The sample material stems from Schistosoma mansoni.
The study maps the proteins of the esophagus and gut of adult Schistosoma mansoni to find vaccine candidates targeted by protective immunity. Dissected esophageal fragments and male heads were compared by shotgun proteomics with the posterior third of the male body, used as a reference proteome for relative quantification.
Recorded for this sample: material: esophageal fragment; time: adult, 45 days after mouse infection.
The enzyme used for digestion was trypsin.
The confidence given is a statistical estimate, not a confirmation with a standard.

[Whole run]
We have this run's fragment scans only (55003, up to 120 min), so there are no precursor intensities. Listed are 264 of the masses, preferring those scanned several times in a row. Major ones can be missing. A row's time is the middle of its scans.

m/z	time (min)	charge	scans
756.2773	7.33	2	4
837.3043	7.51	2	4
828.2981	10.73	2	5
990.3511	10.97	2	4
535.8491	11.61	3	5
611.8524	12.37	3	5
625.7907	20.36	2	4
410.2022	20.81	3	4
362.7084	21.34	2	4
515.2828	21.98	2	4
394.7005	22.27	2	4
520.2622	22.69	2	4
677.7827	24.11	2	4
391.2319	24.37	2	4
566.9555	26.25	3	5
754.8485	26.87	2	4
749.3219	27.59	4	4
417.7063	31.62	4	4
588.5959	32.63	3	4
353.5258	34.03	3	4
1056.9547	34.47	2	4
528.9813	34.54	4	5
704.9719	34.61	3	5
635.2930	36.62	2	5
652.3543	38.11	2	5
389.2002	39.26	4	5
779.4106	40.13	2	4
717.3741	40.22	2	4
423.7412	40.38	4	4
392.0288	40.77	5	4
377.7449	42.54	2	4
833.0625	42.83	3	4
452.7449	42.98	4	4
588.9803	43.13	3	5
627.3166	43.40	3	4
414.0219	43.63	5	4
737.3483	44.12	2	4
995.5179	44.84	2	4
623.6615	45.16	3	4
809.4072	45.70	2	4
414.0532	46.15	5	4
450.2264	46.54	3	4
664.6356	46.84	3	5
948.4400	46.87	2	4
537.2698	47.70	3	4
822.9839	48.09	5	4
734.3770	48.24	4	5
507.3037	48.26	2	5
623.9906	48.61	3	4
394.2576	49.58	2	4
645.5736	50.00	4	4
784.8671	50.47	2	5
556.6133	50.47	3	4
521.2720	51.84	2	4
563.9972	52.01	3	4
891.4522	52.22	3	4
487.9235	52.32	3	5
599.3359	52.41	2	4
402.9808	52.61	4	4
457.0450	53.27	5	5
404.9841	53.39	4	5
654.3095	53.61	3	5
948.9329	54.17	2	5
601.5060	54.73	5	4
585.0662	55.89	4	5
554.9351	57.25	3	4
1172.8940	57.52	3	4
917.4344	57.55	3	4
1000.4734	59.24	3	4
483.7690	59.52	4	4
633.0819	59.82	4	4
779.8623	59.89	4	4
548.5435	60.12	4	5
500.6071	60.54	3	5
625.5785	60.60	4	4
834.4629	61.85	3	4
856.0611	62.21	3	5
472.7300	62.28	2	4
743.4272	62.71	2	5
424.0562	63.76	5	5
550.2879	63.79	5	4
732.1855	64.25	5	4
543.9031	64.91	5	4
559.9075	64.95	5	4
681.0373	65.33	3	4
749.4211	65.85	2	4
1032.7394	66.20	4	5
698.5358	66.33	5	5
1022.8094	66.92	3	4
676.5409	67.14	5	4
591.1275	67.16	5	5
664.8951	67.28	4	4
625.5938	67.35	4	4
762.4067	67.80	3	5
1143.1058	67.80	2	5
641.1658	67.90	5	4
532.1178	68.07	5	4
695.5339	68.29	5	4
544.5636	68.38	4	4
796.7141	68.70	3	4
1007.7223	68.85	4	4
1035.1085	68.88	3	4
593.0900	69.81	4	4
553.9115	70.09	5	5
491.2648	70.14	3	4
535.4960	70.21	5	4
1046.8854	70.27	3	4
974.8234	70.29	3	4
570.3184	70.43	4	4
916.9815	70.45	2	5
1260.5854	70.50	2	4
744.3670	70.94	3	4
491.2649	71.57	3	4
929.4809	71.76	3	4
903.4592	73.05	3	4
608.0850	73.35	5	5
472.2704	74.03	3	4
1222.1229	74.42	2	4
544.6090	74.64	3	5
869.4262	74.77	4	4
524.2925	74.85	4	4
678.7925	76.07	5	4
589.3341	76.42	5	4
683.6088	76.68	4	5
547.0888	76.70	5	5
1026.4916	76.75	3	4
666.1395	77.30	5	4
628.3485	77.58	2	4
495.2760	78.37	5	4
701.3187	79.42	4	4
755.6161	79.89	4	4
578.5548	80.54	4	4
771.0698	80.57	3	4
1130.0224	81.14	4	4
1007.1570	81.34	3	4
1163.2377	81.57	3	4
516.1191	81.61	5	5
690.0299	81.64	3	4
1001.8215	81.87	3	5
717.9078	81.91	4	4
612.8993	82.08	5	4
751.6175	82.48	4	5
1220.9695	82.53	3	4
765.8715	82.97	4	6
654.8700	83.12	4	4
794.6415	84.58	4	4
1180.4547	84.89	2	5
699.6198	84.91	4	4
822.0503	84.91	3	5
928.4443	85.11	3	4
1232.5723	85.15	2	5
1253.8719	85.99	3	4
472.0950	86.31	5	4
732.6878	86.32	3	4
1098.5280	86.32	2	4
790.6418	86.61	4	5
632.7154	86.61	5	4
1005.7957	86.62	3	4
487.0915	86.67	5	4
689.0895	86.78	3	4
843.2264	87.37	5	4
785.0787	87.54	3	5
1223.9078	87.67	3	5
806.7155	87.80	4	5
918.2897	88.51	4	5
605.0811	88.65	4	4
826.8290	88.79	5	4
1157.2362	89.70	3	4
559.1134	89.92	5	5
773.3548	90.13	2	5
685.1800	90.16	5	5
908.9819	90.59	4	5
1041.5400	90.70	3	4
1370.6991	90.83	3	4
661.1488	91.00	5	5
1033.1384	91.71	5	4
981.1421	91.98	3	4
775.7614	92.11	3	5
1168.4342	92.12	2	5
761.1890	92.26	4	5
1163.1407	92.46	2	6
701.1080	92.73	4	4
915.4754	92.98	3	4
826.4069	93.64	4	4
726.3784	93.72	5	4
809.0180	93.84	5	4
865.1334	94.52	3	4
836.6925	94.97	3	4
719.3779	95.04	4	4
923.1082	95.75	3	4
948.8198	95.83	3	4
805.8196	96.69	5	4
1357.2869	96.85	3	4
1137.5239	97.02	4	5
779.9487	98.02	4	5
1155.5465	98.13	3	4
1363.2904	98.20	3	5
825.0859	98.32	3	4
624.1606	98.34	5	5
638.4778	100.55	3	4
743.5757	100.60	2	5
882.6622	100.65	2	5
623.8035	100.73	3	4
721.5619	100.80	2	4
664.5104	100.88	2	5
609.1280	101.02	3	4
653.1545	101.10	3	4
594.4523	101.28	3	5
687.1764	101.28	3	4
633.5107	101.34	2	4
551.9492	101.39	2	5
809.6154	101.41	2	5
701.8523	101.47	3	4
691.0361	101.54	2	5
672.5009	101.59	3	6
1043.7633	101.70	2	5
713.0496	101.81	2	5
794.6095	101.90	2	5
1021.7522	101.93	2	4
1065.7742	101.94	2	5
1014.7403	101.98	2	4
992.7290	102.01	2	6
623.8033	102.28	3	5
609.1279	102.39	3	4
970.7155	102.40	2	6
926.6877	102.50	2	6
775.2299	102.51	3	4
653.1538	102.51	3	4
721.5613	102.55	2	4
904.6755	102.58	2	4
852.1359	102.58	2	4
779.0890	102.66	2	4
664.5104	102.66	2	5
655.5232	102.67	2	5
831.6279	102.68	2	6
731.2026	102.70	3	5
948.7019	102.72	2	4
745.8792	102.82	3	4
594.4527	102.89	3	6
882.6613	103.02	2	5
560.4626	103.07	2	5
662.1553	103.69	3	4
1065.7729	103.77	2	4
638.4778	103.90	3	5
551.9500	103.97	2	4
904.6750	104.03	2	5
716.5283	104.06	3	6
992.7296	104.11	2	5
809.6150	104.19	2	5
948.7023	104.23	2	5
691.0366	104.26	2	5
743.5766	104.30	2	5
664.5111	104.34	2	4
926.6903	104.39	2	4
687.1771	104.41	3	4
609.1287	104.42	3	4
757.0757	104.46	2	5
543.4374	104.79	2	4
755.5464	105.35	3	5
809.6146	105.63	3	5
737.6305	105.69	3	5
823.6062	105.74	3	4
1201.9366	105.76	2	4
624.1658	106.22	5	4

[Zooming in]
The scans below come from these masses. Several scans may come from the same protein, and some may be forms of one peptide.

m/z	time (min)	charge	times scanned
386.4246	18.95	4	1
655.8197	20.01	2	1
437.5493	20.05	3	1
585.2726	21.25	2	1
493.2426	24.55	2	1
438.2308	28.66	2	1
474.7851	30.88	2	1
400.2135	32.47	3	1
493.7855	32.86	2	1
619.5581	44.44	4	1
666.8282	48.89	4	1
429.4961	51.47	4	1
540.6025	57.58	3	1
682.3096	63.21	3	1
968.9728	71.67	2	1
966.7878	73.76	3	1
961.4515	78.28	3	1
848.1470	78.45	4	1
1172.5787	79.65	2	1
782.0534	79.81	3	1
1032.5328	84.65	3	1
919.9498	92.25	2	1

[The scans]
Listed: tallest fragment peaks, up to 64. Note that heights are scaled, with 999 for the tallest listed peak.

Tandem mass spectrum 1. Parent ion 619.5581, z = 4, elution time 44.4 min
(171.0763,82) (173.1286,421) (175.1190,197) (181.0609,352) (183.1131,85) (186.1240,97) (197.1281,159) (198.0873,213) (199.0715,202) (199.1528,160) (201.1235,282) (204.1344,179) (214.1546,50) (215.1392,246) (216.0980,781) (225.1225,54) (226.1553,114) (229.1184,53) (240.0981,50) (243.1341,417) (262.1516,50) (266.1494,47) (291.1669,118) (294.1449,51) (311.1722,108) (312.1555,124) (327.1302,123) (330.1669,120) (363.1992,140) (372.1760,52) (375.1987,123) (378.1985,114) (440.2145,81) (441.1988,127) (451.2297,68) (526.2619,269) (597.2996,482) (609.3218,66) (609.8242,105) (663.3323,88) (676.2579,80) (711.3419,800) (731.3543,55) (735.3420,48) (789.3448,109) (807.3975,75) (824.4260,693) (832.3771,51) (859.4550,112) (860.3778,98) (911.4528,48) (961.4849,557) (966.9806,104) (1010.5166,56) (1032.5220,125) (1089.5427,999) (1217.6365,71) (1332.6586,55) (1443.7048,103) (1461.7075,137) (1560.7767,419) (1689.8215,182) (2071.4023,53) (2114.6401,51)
Peak assignments:
y1	175.1190
y2	262.1516
y3	363.1992
y4	526.2619
y5	597.2996
y6	711.3419
y7	824.4260
y8	961.4849
y9	1032.5220
y10	1089.5427
y11	1217.6365
y11 2+	609.3218
y12	1332.6586
y13	1461.7075
y13 2+	731.3543
y14	1560.7767
y15	1689.8215
b2	216.0980
b13	1443.7048
y7-NH3	807.3975
b2-H2O	198.0873
b2-NH3	199.0715
b3-NH3	327.1302
int SL-CO	173.1286
int SL-H2O	183.1131
int KG	186.1240
int SL	201.1235
int LE-CO	215.1392
int LE-H2O	225.1225
int EV	229.1184
int LE	243.1341
int SLE-H2O	312.1555
int SLE	330.1669
int ELE	372.1760
Match: SQQSLELEVEDKGAHLNAYTSR - confident
From: Mitochondrial-processing peptidase subunit beta (A0A3Q0KC72)

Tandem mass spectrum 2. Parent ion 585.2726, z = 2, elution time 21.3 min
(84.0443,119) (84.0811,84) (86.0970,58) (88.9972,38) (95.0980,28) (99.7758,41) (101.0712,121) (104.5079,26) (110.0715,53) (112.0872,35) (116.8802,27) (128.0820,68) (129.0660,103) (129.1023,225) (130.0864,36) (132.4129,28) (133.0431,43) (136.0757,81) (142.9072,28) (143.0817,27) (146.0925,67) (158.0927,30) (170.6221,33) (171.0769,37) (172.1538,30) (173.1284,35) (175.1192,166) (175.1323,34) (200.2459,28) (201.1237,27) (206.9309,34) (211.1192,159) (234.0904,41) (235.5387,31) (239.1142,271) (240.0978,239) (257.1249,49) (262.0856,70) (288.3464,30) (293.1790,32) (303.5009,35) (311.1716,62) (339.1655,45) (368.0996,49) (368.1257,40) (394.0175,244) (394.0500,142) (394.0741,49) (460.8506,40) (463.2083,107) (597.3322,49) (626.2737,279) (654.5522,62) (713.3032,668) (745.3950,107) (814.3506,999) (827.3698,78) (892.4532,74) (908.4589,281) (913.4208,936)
Peak assignments:
y1	175.1192
y3	463.2083
y4	626.2737
y5	713.3032
y6	814.3506
y7	913.4208
b2	257.1249
y1-NH3	158.0927
b2-H2O	239.1142
b2-NH3	240.0978
b3-NH3	339.1655
a1	101.0712
int VT-CO	173.1284
int VT	201.1237
immonium Q-NH3	84.0443
immonium R-NH3	112.0872
immonium C(cam)	133.0431
immonium Y	136.0757
Match: QQVTSYC[Carbamidomethyl]QR - confident
From: Family S28 unassigned peptidase (S28 family) (G4VRT6)

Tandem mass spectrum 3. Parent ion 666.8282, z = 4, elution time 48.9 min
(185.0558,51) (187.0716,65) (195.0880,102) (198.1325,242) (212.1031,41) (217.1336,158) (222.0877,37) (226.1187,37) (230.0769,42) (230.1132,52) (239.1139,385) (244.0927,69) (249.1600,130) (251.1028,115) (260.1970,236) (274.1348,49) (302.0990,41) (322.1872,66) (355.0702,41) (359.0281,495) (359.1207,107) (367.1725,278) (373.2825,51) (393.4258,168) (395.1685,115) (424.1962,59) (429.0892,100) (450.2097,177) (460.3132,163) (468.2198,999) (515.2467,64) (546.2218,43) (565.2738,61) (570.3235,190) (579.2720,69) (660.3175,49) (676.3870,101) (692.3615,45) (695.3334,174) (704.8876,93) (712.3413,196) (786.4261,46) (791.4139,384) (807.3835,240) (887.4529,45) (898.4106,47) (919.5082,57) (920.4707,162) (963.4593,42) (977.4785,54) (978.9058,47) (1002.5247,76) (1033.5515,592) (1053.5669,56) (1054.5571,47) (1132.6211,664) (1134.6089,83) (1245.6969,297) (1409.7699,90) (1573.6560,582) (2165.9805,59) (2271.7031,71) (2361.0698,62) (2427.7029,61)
Peak assignments:
y2	260.1970
y3	373.2825
y4	460.3132
y6	676.3870
y7	791.4139
y8	919.5082
y9	1033.5515
y10	1132.6211
y11	1245.6969
y12 2+	704.8876
b2	239.1139
b3	367.1725
b4	468.2198
b5	565.2738
b6	712.3413
b8	898.4106
b4-H2O	450.2097
b5-H2O 2+	274.1348
int GE	187.0716
int QT-H2O	212.1031
int DN	230.0769
int QT	230.1132
int NE	244.0927
int GED	302.0990
int EDN	359.1207
int PFGED	546.2218
Match: THQTPFGEDNEYIVNKDTDSILK - confident
From: Gamma-glutamyltransferase-like protein 3 (T03 family) (A0A3Q0KIW6)

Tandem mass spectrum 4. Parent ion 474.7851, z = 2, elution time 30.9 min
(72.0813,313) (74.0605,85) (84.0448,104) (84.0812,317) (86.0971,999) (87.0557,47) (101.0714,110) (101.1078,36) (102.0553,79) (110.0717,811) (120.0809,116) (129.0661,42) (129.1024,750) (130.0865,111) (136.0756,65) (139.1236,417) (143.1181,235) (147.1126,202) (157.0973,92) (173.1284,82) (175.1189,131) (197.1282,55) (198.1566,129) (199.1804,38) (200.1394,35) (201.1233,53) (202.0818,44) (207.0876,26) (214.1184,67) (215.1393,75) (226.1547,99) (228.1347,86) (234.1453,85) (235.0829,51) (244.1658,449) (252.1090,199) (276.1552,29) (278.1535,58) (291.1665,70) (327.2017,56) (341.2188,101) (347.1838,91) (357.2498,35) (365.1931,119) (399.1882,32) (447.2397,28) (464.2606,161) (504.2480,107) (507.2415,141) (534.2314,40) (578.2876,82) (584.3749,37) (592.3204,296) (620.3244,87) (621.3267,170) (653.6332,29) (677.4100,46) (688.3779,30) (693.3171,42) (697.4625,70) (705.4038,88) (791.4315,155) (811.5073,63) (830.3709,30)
Peak assignments:
y1	147.1126
y2	244.1658
y3	357.2498
y5	584.3749
y6	697.4625
y7	811.5073
b2	252.1090
b3	365.1931
b4	464.2606
b5	592.3204
b6	705.4038
y1-H2O	129.1024
y1-NH3	130.0865
y2-H2O	226.1547
b2-NH3	235.0829
b3-H2O	347.1838
b4-NH3	447.2397
b6-NH3	688.3779
a6	677.4100
int NI-CO	200.1394
int NI	228.1347
int IVQ	341.2188
immonium V	72.0813
immonium Q-NH3	84.0448
immonium K-NH3	84.0812
immonium L/I	86.0971
immonium N	87.0557
immonium Q	101.0714
immonium K	101.1078
immonium H	110.0717
Match: HNIVQLPK - confident
From: Putative polypyrimidine tract binding protein (A0A3Q0KEH4)
Probable co-eluting peptide: GVGIISEGSK, 2+, precursor 473.76. Ions: b2 157.0973, b3 214.1184, y2 234.1453, y3 291.1665, b4 327.2017, y5 507.2415, y6 620.3244

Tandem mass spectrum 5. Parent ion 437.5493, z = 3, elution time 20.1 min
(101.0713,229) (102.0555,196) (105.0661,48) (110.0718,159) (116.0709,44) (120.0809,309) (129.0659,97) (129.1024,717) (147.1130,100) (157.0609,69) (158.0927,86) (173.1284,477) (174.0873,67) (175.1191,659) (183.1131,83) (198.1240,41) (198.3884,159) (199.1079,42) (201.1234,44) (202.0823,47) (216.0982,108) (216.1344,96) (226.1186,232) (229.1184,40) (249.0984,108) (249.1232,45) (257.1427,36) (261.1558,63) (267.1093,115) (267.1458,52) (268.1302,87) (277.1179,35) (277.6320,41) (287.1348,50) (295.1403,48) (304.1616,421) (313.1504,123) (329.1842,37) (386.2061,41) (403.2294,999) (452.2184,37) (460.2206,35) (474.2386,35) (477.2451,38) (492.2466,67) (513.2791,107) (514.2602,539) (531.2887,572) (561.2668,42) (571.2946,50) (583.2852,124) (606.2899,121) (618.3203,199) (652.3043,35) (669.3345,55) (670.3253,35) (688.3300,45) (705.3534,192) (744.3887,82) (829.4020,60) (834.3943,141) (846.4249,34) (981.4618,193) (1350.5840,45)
Peak assignments:
y1	175.1191
y2	304.1616
y3	403.2294
y4	531.2887
y5	618.3203
y6	705.3534
y7	834.3943
y8	981.4618
b2	202.0823
b4	477.2451
b5	606.2899
y1-NH3	158.0927
y2-NH3	287.1348
y3-NH3	386.2061
y4-H2O	513.2791
y4-NH3	514.2602
y4-H2O 2+	257.1427
y6-NH3	688.3300
b3-NH3	313.1504
b4-NH3	460.2206
a2	174.0873
int SK-H2O	198.1240
int VE-CO	201.1234
int SQ	216.0982
int SK	216.1344
int VE	229.1184
int FE-CO	249.1232
int FE	277.1179
int SKFE	492.2466
immonium Q	101.0713
immonium E	102.0555
immonium F	120.0809
Match: NSKFESSQVER - confident
From: Mitochondrial-processing peptidase subunit beta (A0A3Q0KC72)

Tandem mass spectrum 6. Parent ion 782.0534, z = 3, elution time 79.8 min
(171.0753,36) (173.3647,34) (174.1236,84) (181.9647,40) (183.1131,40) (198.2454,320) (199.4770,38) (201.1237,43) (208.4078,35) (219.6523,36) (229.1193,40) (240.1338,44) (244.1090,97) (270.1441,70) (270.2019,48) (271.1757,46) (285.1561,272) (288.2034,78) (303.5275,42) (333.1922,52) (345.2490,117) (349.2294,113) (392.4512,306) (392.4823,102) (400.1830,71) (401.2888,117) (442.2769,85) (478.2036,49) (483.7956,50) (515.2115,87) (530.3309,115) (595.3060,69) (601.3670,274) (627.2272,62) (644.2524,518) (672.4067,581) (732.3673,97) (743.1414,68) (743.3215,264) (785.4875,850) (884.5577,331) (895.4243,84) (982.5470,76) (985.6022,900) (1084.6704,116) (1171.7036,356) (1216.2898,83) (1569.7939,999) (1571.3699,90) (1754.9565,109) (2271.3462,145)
Peak assignments:
y2	333.1922
y6	732.3673
y7	895.4243
b2	244.1090
Match: WGVTPAFNQLSTFYGDNIWK - tentative
From: Family S28 unassigned peptidase (S28 family) (G4VRT6), if the peptide is right

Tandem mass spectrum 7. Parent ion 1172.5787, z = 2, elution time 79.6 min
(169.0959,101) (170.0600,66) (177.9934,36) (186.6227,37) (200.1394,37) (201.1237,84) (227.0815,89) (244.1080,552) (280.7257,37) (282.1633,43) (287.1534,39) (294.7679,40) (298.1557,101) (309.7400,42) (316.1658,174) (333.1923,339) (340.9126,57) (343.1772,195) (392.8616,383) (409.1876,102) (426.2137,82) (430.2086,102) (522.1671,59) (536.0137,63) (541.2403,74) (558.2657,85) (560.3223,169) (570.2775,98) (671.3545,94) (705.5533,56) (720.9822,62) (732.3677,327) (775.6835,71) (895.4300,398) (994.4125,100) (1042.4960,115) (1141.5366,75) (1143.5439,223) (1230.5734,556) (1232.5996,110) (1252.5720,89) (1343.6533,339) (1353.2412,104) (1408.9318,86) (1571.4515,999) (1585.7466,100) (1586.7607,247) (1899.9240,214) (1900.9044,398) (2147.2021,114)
Peak assignments:
y2	333.1923
y4	560.3223
y6	732.3677
y7	895.4300
y8	1042.4960
y9	1143.5439
y10	1230.5734
y11	1343.6533
y13	1585.7466
y16	1900.9044
b2	244.1080
b3	343.1772
y2-NH3	316.1658
b4-H2O	426.2137
int PA	169.0959
int VT	201.1237
int PAFN	430.2086
int PAFNQ	558.2657
int PAFNQL	671.3545
Match: WGVTPAFNQLSTFYGDNIWK - confident
From: Family S28 unassigned peptidase (S28 family) (G4VRT6)

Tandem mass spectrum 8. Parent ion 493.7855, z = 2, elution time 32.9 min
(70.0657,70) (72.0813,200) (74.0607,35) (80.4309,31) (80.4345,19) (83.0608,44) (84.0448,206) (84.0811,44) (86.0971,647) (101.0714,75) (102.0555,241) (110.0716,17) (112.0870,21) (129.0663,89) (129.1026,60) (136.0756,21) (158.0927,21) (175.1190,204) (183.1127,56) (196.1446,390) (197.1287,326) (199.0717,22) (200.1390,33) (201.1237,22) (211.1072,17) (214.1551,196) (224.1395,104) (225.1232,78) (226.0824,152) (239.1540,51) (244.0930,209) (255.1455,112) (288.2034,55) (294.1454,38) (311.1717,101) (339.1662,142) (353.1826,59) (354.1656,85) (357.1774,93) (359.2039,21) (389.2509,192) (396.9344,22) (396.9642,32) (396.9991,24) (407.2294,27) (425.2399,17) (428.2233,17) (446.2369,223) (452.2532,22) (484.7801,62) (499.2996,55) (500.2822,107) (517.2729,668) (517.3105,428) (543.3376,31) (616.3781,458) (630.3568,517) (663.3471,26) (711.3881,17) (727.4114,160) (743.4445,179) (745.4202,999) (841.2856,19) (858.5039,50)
Peak assignments:
y1	175.1190
y2	288.2034
y3	389.2509
y4	517.3105
y5	616.3781
y6	745.4202
y7	858.5039
y1-NH3	158.0927
y4-H2O	499.2996
y4-NH3	500.2822
y6-H2O	727.4114
b2-H2O	224.1395
b2-NH3	225.1232
b3-H2O	353.1826
b3-NH3	354.1656
b4-H2O	452.2532
a1	101.0714
a2	214.1551
parent-H2O 2+	484.7801
immonium V	72.0813
immonium T	74.0607
immonium E-H2O	84.0448
immonium L/I	86.0971
immonium E	102.0555
immonium R-NH3	112.0870
Match: QIEVQTIR - confident
From: Family S28 unassigned peptidase (S28 family) (G4VRT6)
Probable co-eluting peptide: ENLLASSPR, 2+, precursor 493.77. Ions: b2 244.0930, b3 357.1774, y3 359.2039, y4 446.2369, y5 517.2729, y6 630.3568, y7 743.4445

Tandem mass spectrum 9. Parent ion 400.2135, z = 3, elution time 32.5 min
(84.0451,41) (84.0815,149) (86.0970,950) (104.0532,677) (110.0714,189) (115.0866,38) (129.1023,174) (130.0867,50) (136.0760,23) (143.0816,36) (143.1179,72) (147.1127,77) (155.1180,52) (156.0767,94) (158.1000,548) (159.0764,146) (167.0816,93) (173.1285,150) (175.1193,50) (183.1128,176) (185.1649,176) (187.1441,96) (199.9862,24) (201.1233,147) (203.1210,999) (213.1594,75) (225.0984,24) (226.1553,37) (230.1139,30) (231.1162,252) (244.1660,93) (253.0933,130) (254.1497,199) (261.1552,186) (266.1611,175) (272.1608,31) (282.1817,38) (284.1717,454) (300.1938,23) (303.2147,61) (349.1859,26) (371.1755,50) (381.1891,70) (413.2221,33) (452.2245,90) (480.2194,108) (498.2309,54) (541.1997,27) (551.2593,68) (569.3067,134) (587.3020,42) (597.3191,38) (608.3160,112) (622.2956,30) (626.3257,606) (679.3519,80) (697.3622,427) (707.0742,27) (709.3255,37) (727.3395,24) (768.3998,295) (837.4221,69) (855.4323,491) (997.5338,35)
Peak assignments:
y1	147.1127
y2	284.1717
y5	569.3067
y6	626.3257
y7	697.3622
y7 2+	349.1859
y8	768.3998
y9	855.4323
b2	231.1162
y1-H2O	129.1023
y1-NH3	130.0867
y2-H2O	266.1611
y3-H2O	381.1891
y6-H2O	608.3160
y7-H2O	679.3519
y9-H2O	837.4221
b4-H2O	413.2221
a2	203.1210
int AA-CO	115.0866
int AA	143.0816
int SA	159.0764
int LS-CO	173.1285
int LS-H2O	183.1128
int VL-CO	185.1649
int LS	201.1233
int VL	213.1594
int DH-CO	225.0984
int SAA	230.1139
int DH	253.0933
int LSA-H2O	254.1497
int LSA	272.1608
int VLS-H2O	282.1817
int VLS	300.1938
immonium K-NH3	84.0815
immonium L/I	86.0970
immonium M	104.0532
immonium H	110.0714
Match: MVLSAAGGIDHK - confident
From: Mitochondrial-processing peptidase subunit beta (A0A3Q0KC72)

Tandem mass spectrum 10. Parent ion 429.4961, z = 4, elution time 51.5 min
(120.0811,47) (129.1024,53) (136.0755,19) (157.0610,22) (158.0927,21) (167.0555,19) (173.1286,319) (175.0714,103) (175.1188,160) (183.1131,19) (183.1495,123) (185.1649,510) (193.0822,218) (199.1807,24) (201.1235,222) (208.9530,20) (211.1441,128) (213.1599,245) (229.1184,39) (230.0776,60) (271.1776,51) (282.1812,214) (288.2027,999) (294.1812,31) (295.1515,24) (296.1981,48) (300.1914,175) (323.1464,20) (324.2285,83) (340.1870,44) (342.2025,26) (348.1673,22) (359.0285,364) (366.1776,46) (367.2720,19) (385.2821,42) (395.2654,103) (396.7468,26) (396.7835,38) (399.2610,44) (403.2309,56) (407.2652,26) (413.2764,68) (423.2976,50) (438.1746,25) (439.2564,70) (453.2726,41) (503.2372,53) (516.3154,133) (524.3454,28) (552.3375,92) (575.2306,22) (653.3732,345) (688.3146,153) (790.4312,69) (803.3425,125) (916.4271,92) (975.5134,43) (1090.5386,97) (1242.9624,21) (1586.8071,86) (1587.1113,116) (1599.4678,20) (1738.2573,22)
Peak assignments:
y1	175.1188
y2	288.2027
y3	403.2309
y4	516.3154
y5	653.3732
y6	790.4312
y9	975.5134
y10	1090.5386
b2	213.1599
b3	300.1914
b4	413.2764
y1-NH3	158.0927
y2-NH3	271.1776
b3-H2O	282.1812
b4-H2O	395.2654
a2	185.1649
a4	385.2821
int IS-CO	173.1286
int IS-H2O	183.1131
int IS	201.1235
int LD	229.1184
int DGG	230.0776
int GGAH	323.1464
int LDL	342.2025
int HLD	366.1776
int HHLD	503.2372
Match: VISLVLDGGAHHLDLR - confident
From: Family S28 unassigned peptidase (S28 family) (G4VRT6)

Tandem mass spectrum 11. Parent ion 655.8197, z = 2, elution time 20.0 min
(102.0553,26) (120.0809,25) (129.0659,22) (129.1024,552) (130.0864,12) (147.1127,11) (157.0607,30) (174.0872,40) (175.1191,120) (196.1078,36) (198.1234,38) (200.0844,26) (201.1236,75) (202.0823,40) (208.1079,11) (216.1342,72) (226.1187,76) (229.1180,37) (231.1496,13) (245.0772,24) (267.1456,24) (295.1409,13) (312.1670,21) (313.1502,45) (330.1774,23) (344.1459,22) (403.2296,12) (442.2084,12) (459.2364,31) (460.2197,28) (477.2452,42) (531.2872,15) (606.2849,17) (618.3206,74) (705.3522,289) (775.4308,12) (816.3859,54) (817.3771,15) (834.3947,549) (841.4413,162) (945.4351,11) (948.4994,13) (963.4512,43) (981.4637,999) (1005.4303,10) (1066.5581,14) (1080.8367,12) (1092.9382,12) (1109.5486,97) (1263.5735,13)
Same neutral mass as scan 5, in a different charge state and at about the same time. The peaks in common include scan 5's b5, y1, y3, y4, y5, y6, y7 and y8.
Peak assignments:
y1	175.1191
y3	403.2296
y4	531.2872
y5	618.3206
y6	705.3522
y7	834.3947
y8	981.4637
y9	1109.5486
b2	202.0823
b3	330.1774
b4	477.2452
b5	606.2849
y7-H2O	816.3859
y8-H2O	963.4512
b3-H2O	312.1670
b3-NH3	313.1502
b4-H2O	459.2364
b4-NH3	460.2197
a2	174.0872
int SK-H2O	198.1234
int VE-CO	201.1236
int SK	216.1342
int VE	229.1180
immonium E	102.0553
immonium F	120.0809
Match: NSKFESSQVER - confident
From: Mitochondrial-processing peptidase subunit beta (A0A3Q0KC72)

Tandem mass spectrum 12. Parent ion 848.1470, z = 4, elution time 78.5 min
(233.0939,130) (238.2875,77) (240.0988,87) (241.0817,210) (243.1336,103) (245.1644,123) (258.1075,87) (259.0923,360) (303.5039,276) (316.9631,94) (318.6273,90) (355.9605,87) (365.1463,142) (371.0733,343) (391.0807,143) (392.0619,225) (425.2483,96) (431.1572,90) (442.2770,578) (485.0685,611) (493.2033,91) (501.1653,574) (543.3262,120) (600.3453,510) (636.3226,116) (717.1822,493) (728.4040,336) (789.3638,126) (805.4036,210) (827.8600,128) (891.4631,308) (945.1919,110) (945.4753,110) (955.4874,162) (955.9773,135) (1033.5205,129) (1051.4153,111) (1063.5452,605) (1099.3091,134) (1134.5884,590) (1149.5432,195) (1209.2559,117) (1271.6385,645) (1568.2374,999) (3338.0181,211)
Peak assignments:
y4	442.2770
y5	543.3262
y6	600.3453
y7	728.4040
y8	891.4631
y10	1063.5452
y11	1134.5884
y12	1271.6385
y12 2+	636.3226
y4-NH3	425.2483
y9-NH3	945.4753
b4-H2O	501.1653
a2	233.0939
int QE-H2O	240.0988
int EE-H2O	241.0817
int EI	243.1336
int QE	258.1075
int EE	259.0923
int SNY	365.1463
int SNYQ	493.2033
Match: EMEEIESNYQEVVFDYLHATAYQGTPLGR - fairly confident
From: Mitochondrial-processing peptidase subunit beta (A0A3Q0KC72)

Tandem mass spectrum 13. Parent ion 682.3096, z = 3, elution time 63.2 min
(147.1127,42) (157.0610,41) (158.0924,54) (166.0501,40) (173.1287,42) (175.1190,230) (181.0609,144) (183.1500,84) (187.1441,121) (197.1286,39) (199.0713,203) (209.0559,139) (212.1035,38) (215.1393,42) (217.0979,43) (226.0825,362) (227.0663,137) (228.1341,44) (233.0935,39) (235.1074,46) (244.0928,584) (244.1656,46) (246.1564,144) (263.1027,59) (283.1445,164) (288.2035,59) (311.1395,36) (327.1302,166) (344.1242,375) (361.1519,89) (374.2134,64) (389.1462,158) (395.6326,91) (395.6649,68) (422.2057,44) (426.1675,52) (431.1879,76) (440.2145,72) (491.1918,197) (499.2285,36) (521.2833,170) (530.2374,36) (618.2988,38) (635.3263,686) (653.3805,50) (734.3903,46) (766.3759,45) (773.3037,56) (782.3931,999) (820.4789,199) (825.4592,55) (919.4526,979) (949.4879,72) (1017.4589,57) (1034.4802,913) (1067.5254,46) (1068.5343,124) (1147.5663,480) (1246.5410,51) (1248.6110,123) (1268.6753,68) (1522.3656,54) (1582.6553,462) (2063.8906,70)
Peak assignments:
y1	175.1190
y2	246.1564
y3	374.2134
y4	521.2833
y5	635.3263
y6	782.3931
y7	919.4526
y8	1034.4802
y9	1147.5663
y10	1248.6110
b2	244.0928
y1-NH3	158.0924
y5-NH3	618.2988
y8-NH3	1017.4589
b2-H2O	226.0825
b2-NH3	227.0663
b3-H2O	389.1462
int TL-CO	187.1441
int TL-H2O	197.1286
int TL	215.1393
int FD-CO	235.1074
int FD	263.1027
int YF-CO	283.1445
int YF	311.1395
int YFD	426.1675
Match: ENYFDQTLDHFNFQAR - confident
From: Family S28 unassigned peptidase (S28 family) (G4VRT6)

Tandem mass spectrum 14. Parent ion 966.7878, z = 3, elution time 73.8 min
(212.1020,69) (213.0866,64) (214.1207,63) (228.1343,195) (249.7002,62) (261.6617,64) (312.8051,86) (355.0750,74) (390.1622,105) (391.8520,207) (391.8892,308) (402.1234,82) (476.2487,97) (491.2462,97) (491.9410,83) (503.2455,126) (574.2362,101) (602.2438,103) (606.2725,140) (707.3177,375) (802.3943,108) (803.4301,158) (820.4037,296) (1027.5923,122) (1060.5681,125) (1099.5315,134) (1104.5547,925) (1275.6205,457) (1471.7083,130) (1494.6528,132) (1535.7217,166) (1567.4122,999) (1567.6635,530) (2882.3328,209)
Peak assignments:
y4	491.2462
y5	606.2725
y6	707.3177
y7	820.4037
y11	1104.5547
b4	390.1622
b5	503.2455
y7-H2O	802.3943
int GGI	228.1343
Match: TSSNIIFSN[Deamidated]GNLDPWM[Oxidation]GGGILTDQSEK - leaning or TSSNIIFSNGN[Deamidated]LDPWM[Oxidation]GGGILTDQSEK - doubtful
From: Family S28 unassigned peptidase (S28 family) (G4VRT6)

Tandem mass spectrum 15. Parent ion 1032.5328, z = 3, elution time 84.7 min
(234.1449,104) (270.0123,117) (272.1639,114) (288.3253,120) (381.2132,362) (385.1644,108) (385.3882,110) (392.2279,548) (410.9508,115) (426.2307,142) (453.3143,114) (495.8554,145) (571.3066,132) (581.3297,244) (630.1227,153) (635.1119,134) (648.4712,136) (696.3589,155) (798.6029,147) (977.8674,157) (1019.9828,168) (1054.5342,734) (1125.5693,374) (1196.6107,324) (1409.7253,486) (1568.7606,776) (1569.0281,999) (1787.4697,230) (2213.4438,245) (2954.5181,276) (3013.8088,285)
Peak assignments:
y2	234.1449
y3	381.2132
y5	581.3297
y6	696.3589
y10	1054.5342
y11	1125.5693
y12	1196.6107
y14	1409.7253
b6	571.3066
int PTIN	426.2307
Match: LAEASVTTLGDLSDPTINVAASSALDSIFSK picked at isotope +2 - fairly confident
From: Gamma-glutamyltransferase-like protein 3 (T03 family) (A0A3Q0KIW6)

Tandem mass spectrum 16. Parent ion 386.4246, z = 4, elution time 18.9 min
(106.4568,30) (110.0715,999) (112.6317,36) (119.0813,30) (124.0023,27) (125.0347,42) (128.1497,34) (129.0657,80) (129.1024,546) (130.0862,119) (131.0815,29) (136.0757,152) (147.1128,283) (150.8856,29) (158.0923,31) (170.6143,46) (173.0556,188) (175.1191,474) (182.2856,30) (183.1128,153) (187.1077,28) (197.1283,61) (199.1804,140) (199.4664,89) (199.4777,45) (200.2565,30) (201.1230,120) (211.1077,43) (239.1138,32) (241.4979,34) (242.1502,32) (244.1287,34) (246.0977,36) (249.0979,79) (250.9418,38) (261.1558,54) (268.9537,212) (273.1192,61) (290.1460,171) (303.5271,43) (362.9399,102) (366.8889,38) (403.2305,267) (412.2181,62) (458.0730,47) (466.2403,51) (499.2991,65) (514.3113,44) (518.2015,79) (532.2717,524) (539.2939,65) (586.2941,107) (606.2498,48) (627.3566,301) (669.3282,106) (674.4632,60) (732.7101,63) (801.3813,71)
Peak assignments:
y1	175.1191
y2	290.1460
y3	403.2305
y4	532.2717
y5	669.3282
y1-NH3	158.0923
y2-NH3	273.1192
int HVTQ	466.2403
immonium H	110.0715
Match: M[Oxidation]C[Carbamidomethyl]THVTQHEIDR - fairly confident
From: Mitochondrial-processing peptidase subunit beta (A0A3Q0KC72)

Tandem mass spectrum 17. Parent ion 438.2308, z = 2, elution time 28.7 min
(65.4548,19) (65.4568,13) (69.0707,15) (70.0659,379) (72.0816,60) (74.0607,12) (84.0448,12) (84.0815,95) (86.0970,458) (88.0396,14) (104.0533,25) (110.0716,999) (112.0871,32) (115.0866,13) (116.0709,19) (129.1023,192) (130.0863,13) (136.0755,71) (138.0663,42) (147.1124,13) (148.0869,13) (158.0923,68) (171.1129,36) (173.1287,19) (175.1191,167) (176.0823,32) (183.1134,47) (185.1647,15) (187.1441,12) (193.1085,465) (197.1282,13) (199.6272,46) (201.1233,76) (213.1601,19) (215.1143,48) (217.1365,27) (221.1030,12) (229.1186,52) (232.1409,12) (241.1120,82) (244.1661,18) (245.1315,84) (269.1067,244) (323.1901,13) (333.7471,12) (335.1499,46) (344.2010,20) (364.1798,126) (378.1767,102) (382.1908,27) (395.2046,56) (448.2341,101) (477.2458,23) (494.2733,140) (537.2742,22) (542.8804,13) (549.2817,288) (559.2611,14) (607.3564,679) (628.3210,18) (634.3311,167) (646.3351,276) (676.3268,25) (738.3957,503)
Peak assignments:
y1	175.1191
y2	232.1409
y3	395.2046
y4	494.2733
y5	607.3564
y6	738.3957
b2	269.1067
b3	382.1908
y1-NH3	158.0923
y2-NH3	215.1143
y3-NH3	378.1767
y4-NH3	477.2458
b3-H2O	364.1798
a2	241.1120
int LV-CO	185.1647
int LV	213.1601
int ML-CO	217.1365
int ML	245.1315
int MLV	344.2010
immonium V	72.0816
immonium L/I	86.0970
immonium M	104.0533
immonium H	110.0716
immonium R-NH3	112.0871
immonium Y	136.0755
Match: HMLVYGR - confident
From: Mitochondrial-processing peptidase subunit beta (A0A3Q0KC72)

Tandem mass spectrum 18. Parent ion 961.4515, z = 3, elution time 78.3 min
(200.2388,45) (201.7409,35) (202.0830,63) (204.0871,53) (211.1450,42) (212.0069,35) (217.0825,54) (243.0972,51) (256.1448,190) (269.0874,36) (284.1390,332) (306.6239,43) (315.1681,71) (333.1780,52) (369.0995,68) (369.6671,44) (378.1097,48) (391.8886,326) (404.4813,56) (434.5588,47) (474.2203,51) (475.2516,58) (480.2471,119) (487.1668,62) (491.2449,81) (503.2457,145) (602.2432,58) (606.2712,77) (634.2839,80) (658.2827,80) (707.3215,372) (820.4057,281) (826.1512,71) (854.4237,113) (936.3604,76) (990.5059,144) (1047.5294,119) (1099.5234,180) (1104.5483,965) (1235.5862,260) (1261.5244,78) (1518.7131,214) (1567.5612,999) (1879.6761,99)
Peak assignments:
y4	491.2449
y5	606.2712
y6	707.3215
y7	820.4057
y9	990.5059
y10	1047.5294
y11	1104.5483
y12	1235.5862
y14	1518.7131
b5	503.2457
y4-NH3	474.2203
a5	475.2516
int SN	202.0830
int TD	217.0825
int PW-CO	256.1448
int PW	284.1390
int SNI	315.1681
Match: TSSNIIFSN[Deamidated]GNLDPWMGGGILTDQSEK - leaning or TSSNIIFSNGN[Deamidated]LDPWMGGGILTDQSEK - doubtful
From: Family S28 unassigned peptidase (S28 family) (G4VRT6)

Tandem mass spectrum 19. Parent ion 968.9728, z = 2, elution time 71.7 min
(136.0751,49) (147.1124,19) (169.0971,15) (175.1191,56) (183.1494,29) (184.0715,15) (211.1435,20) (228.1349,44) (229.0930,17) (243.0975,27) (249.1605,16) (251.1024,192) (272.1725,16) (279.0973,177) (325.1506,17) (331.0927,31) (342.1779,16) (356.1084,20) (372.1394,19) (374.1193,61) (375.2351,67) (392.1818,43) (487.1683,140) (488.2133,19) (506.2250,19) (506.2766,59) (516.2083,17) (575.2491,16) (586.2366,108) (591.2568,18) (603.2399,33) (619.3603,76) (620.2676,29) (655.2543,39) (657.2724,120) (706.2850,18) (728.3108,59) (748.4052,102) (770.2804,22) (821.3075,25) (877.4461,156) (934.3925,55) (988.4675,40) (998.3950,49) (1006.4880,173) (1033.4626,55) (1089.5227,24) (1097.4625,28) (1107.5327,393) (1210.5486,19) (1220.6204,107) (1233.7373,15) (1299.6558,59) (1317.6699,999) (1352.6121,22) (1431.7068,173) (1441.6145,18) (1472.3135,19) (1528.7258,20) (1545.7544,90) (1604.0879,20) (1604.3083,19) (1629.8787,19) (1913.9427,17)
Peak assignments:
y1	175.1191
y3	375.2351
y4	506.2766
y5	619.3603
y6	748.4052
y7	877.4461
y8	1006.4880
y9	1107.5327
y10	1220.6204
y11	1317.6699
y12	1431.7068
y13	1545.7544
b2	279.0973
b3	392.1818
b4	506.2250
b5	620.2676
y9-H2O	1089.5227
y11-H2O	1299.6558
y13-NH3	1528.7258
b4-H2O	488.2133
b5-NH3	603.2399
a2	251.1024
int PL-CO	183.1494
int PL	211.1435
int LN	228.1349
int NN	229.0930
int LNN	342.1779
immonium Y	136.0751
Match: DYLNNPLTEEELMSLR - confident
From: Putative polypyrimidine tract binding protein (A0A3Q0KEH4)

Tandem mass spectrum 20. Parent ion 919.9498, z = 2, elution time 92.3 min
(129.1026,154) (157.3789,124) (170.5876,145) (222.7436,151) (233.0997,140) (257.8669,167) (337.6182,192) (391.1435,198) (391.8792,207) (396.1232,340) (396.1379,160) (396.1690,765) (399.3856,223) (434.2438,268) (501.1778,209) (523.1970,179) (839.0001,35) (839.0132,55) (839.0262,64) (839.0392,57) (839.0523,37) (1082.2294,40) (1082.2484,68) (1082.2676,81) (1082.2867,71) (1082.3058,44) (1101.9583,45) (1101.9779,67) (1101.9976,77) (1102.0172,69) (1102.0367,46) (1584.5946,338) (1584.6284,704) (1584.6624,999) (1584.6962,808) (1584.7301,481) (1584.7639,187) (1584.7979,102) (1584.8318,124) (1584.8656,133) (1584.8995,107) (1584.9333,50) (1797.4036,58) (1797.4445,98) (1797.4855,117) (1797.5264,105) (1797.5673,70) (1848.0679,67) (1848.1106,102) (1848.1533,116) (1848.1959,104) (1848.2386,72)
Peak assignments: none
Match: unknown

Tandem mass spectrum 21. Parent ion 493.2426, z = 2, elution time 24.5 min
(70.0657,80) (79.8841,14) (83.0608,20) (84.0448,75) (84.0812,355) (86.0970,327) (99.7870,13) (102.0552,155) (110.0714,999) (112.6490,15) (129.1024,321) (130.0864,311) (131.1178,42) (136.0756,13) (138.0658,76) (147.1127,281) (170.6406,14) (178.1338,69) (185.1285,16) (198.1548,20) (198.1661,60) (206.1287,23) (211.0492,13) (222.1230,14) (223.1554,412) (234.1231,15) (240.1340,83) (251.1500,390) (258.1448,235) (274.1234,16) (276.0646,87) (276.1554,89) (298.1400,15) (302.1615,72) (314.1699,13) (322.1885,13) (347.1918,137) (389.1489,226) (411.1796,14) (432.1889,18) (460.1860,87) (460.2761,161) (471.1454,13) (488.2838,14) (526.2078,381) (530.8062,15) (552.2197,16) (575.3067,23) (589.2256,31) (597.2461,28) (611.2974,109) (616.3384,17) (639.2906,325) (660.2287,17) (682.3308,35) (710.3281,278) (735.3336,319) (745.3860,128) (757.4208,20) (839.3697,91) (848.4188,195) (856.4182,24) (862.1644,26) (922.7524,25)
Peak assignments:
y1	147.1127
y2	276.1554
y3	347.1918
y4	460.2761
y5	575.3067
y6	735.3336
y7	848.4188
b2	251.1500
b3	411.1796
b4	526.2078
b5	639.2906
b6	710.3281
b7	839.3697
y1-H2O	129.1024
y1-NH3	130.0864
y2-H2O	258.1448
a2	223.1554
a5	611.2974
a6	682.3308
int LA	185.1285
int LC[Carbamidomethyl]	274.1234
int C[Carbamidomethyl]D	276.0646
int LAE	314.1699
int LC[Carbamidomethyl]D	389.1489
int C[Carbamidomethyl]DLA	460.1860
immonium E-H2O	84.0448
immonium K-NH3	84.0812
immonium L/I	86.0970
immonium E	102.0552
immonium H	110.0714
Match: HLC[Carbamidomethyl]DLAEK - confident
From: Mitochondrial-processing peptidase subunit beta (A0A3Q0KC72)

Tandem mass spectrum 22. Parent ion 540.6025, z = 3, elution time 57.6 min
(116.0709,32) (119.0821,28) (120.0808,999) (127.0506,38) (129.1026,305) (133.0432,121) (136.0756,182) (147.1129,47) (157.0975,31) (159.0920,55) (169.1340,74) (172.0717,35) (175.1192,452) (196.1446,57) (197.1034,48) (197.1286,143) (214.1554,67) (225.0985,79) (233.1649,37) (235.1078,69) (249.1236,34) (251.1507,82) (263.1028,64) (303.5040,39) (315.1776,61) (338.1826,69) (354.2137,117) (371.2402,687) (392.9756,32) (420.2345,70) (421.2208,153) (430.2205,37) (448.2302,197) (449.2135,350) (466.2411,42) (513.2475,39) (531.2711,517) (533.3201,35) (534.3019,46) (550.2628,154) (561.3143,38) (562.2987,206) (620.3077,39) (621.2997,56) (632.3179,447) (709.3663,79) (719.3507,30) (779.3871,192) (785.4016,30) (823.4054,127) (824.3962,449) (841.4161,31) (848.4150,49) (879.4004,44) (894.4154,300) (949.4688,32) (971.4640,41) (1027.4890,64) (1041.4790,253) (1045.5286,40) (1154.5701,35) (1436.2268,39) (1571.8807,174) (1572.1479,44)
Peak assignments:
y1	175.1192
y3	371.2402
y4	531.2711
y5	632.3179
y6	779.3871
y7	894.4154
y8	1041.4790
y9	1154.5701
b4	466.2411
b7	841.4161
y3-NH3	354.2137
b4-H2O	448.2302
b4-NH3	449.2135
b5-H2O	561.3143
b5-NH3	562.2987
b6-NH3	709.3663
b7-H2O	823.4054
b7-NH3	824.3962
b8-NH3	971.4640
a2	214.1554
int PV-CO	169.1340
int SH-CO	197.1034
int PV	197.1286
int SH	225.0985
int FD-CO	235.1078
int FT	249.1236
int HL	251.1507
int FD	263.1028
int LSH	338.1826
int HLFD	513.2475
immonium F	120.0808
immonium C(cam)	133.0432
Match: QLSHLFDFTC[Carbamidomethyl]PVR - confident
From: Gamma-glutamyltransferase-like protein 3 (T03 family) (A0A3Q0KIW6)

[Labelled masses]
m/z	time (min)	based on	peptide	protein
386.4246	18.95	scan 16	M[Oxidation]C[Carbamidomethyl]THVTQHEIDR	Mitochondrial-processing peptidase subunit beta (A0A3Q0KC72)
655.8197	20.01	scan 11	NSKFESSQVER	Mitochondrial-processing peptidase subunit beta (A0A3Q0KC72)
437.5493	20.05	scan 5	NSKFESSQVER	Mitochondrial-processing peptidase subunit beta (A0A3Q0KC72)
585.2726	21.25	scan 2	QQVTSYC[Carbamidomethyl]QR	Family S28 unassigned peptidase (S28 family) (G4VRT6)
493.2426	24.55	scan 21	HLC[Carbamidomethyl]DLAEK	Mitochondrial-processing peptidase subunit beta (A0A3Q0KC72)
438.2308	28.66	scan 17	HMLVYGR	Mitochondrial-processing peptidase subunit beta (A0A3Q0KC72)
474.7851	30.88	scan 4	HNIVQLPK	Putative polypyrimidine tract binding protein (A0A3Q0KEH4)
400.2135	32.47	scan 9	MVLSAAGGIDHK	Mitochondrial-processing peptidase subunit beta (A0A3Q0KC72)
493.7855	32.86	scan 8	QIEVQTIR	Family S28 unassigned peptidase (S28 family) (G4VRT6)
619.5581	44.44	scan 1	SQQSLELEVEDKGAHLNAYTSR	Mitochondrial-processing peptidase subunit beta (A0A3Q0KC72)
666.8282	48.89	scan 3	THQTPFGEDNEYIVNKDTDSILK	Gamma-glutamyltransferase-like protein 3 (T03 family) (A0A3Q0KIW6)
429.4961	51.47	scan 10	VISLVLDGGAHHLDLR	Family S28 unassigned peptidase (S28 family) (G4VRT6)
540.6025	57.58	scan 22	QLSHLFDFTC[Carbamidomethyl]PVR	Gamma-glutamyltransferase-like protein 3 (T03 family) (A0A3Q0KIW6)
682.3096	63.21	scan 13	ENYFDQTLDHFNFQAR	Family S28 unassigned peptidase (S28 family) (G4VRT6)
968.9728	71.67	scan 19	DYLNNPLTEEELMSLR	Putative polypyrimidine tract binding protein (A0A3Q0KEH4)
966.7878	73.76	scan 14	TSSNIIFSN[Deamidated]GNLDPWM[Oxidation]GGGILTDQSEK (uncertain)	Family S28 unassigned peptidase (S28 family) (G4VRT6)
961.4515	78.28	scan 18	TSSNIIFSN[Deamidated]GNLDPWMGGGILTDQSEK (uncertain)	Family S28 unassigned peptidase (S28 family) (G4VRT6)
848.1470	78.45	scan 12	EMEEIESNYQEVVFDYLHATAYQGTPLGR	Mitochondrial-processing peptidase subunit beta (A0A3Q0KC72)
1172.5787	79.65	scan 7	WGVTPAFNQLSTFYGDNIWK	Family S28 unassigned peptidase (S28 family) (G4VRT6)
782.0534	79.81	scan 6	WGVTPAFNQLSTFYGDNIWK (uncertain)	Family S28 unassigned peptidase (S28 family) (G4VRT6), if the peptide is right
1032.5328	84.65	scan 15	LAEASVTTLGDLSDPTINVAASSALDSIFSK picked at isotope +2	Gamma-glutamyltransferase-like protein 3 (T03 family) (A0A3Q0KIW6)
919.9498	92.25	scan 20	no label	-

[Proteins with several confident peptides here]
- Scans 1, 5, 9, 11, 12, 16, 17 and 21: 7 peptides of Mitochondrial-processing peptidase subunit beta (A0A3Q0KC72). These scans cover residues 98-119, 146-156, 164-192, 222-241, 373-384 and 410-416 of its 474 residues.
- Scans 2, 7, 8, 10, 13, 14 and 18: 6 peptides of Family S28 unassigned peptidase (S28 family) (G4VRT6). These scans cover residues 30-45, 373-381, 383-445 and 460-467 of its 472 residues. Scan 6 may belong here too.
- Scans 3, 15 and 22: 3 peptides of Gamma-glutamyltransferase-like protein 3 (T03 family) (A0A3Q0KIW6). These scans cover residues 22-44, 151-163 and 377-407 of its 681 residues.
- Scans 4 and 19: 2 peptides of Putative polypyrimidine tract binding protein (A0A3Q0KEH4). These scans cover residues 258-273 and 502-509 of its 620 residues.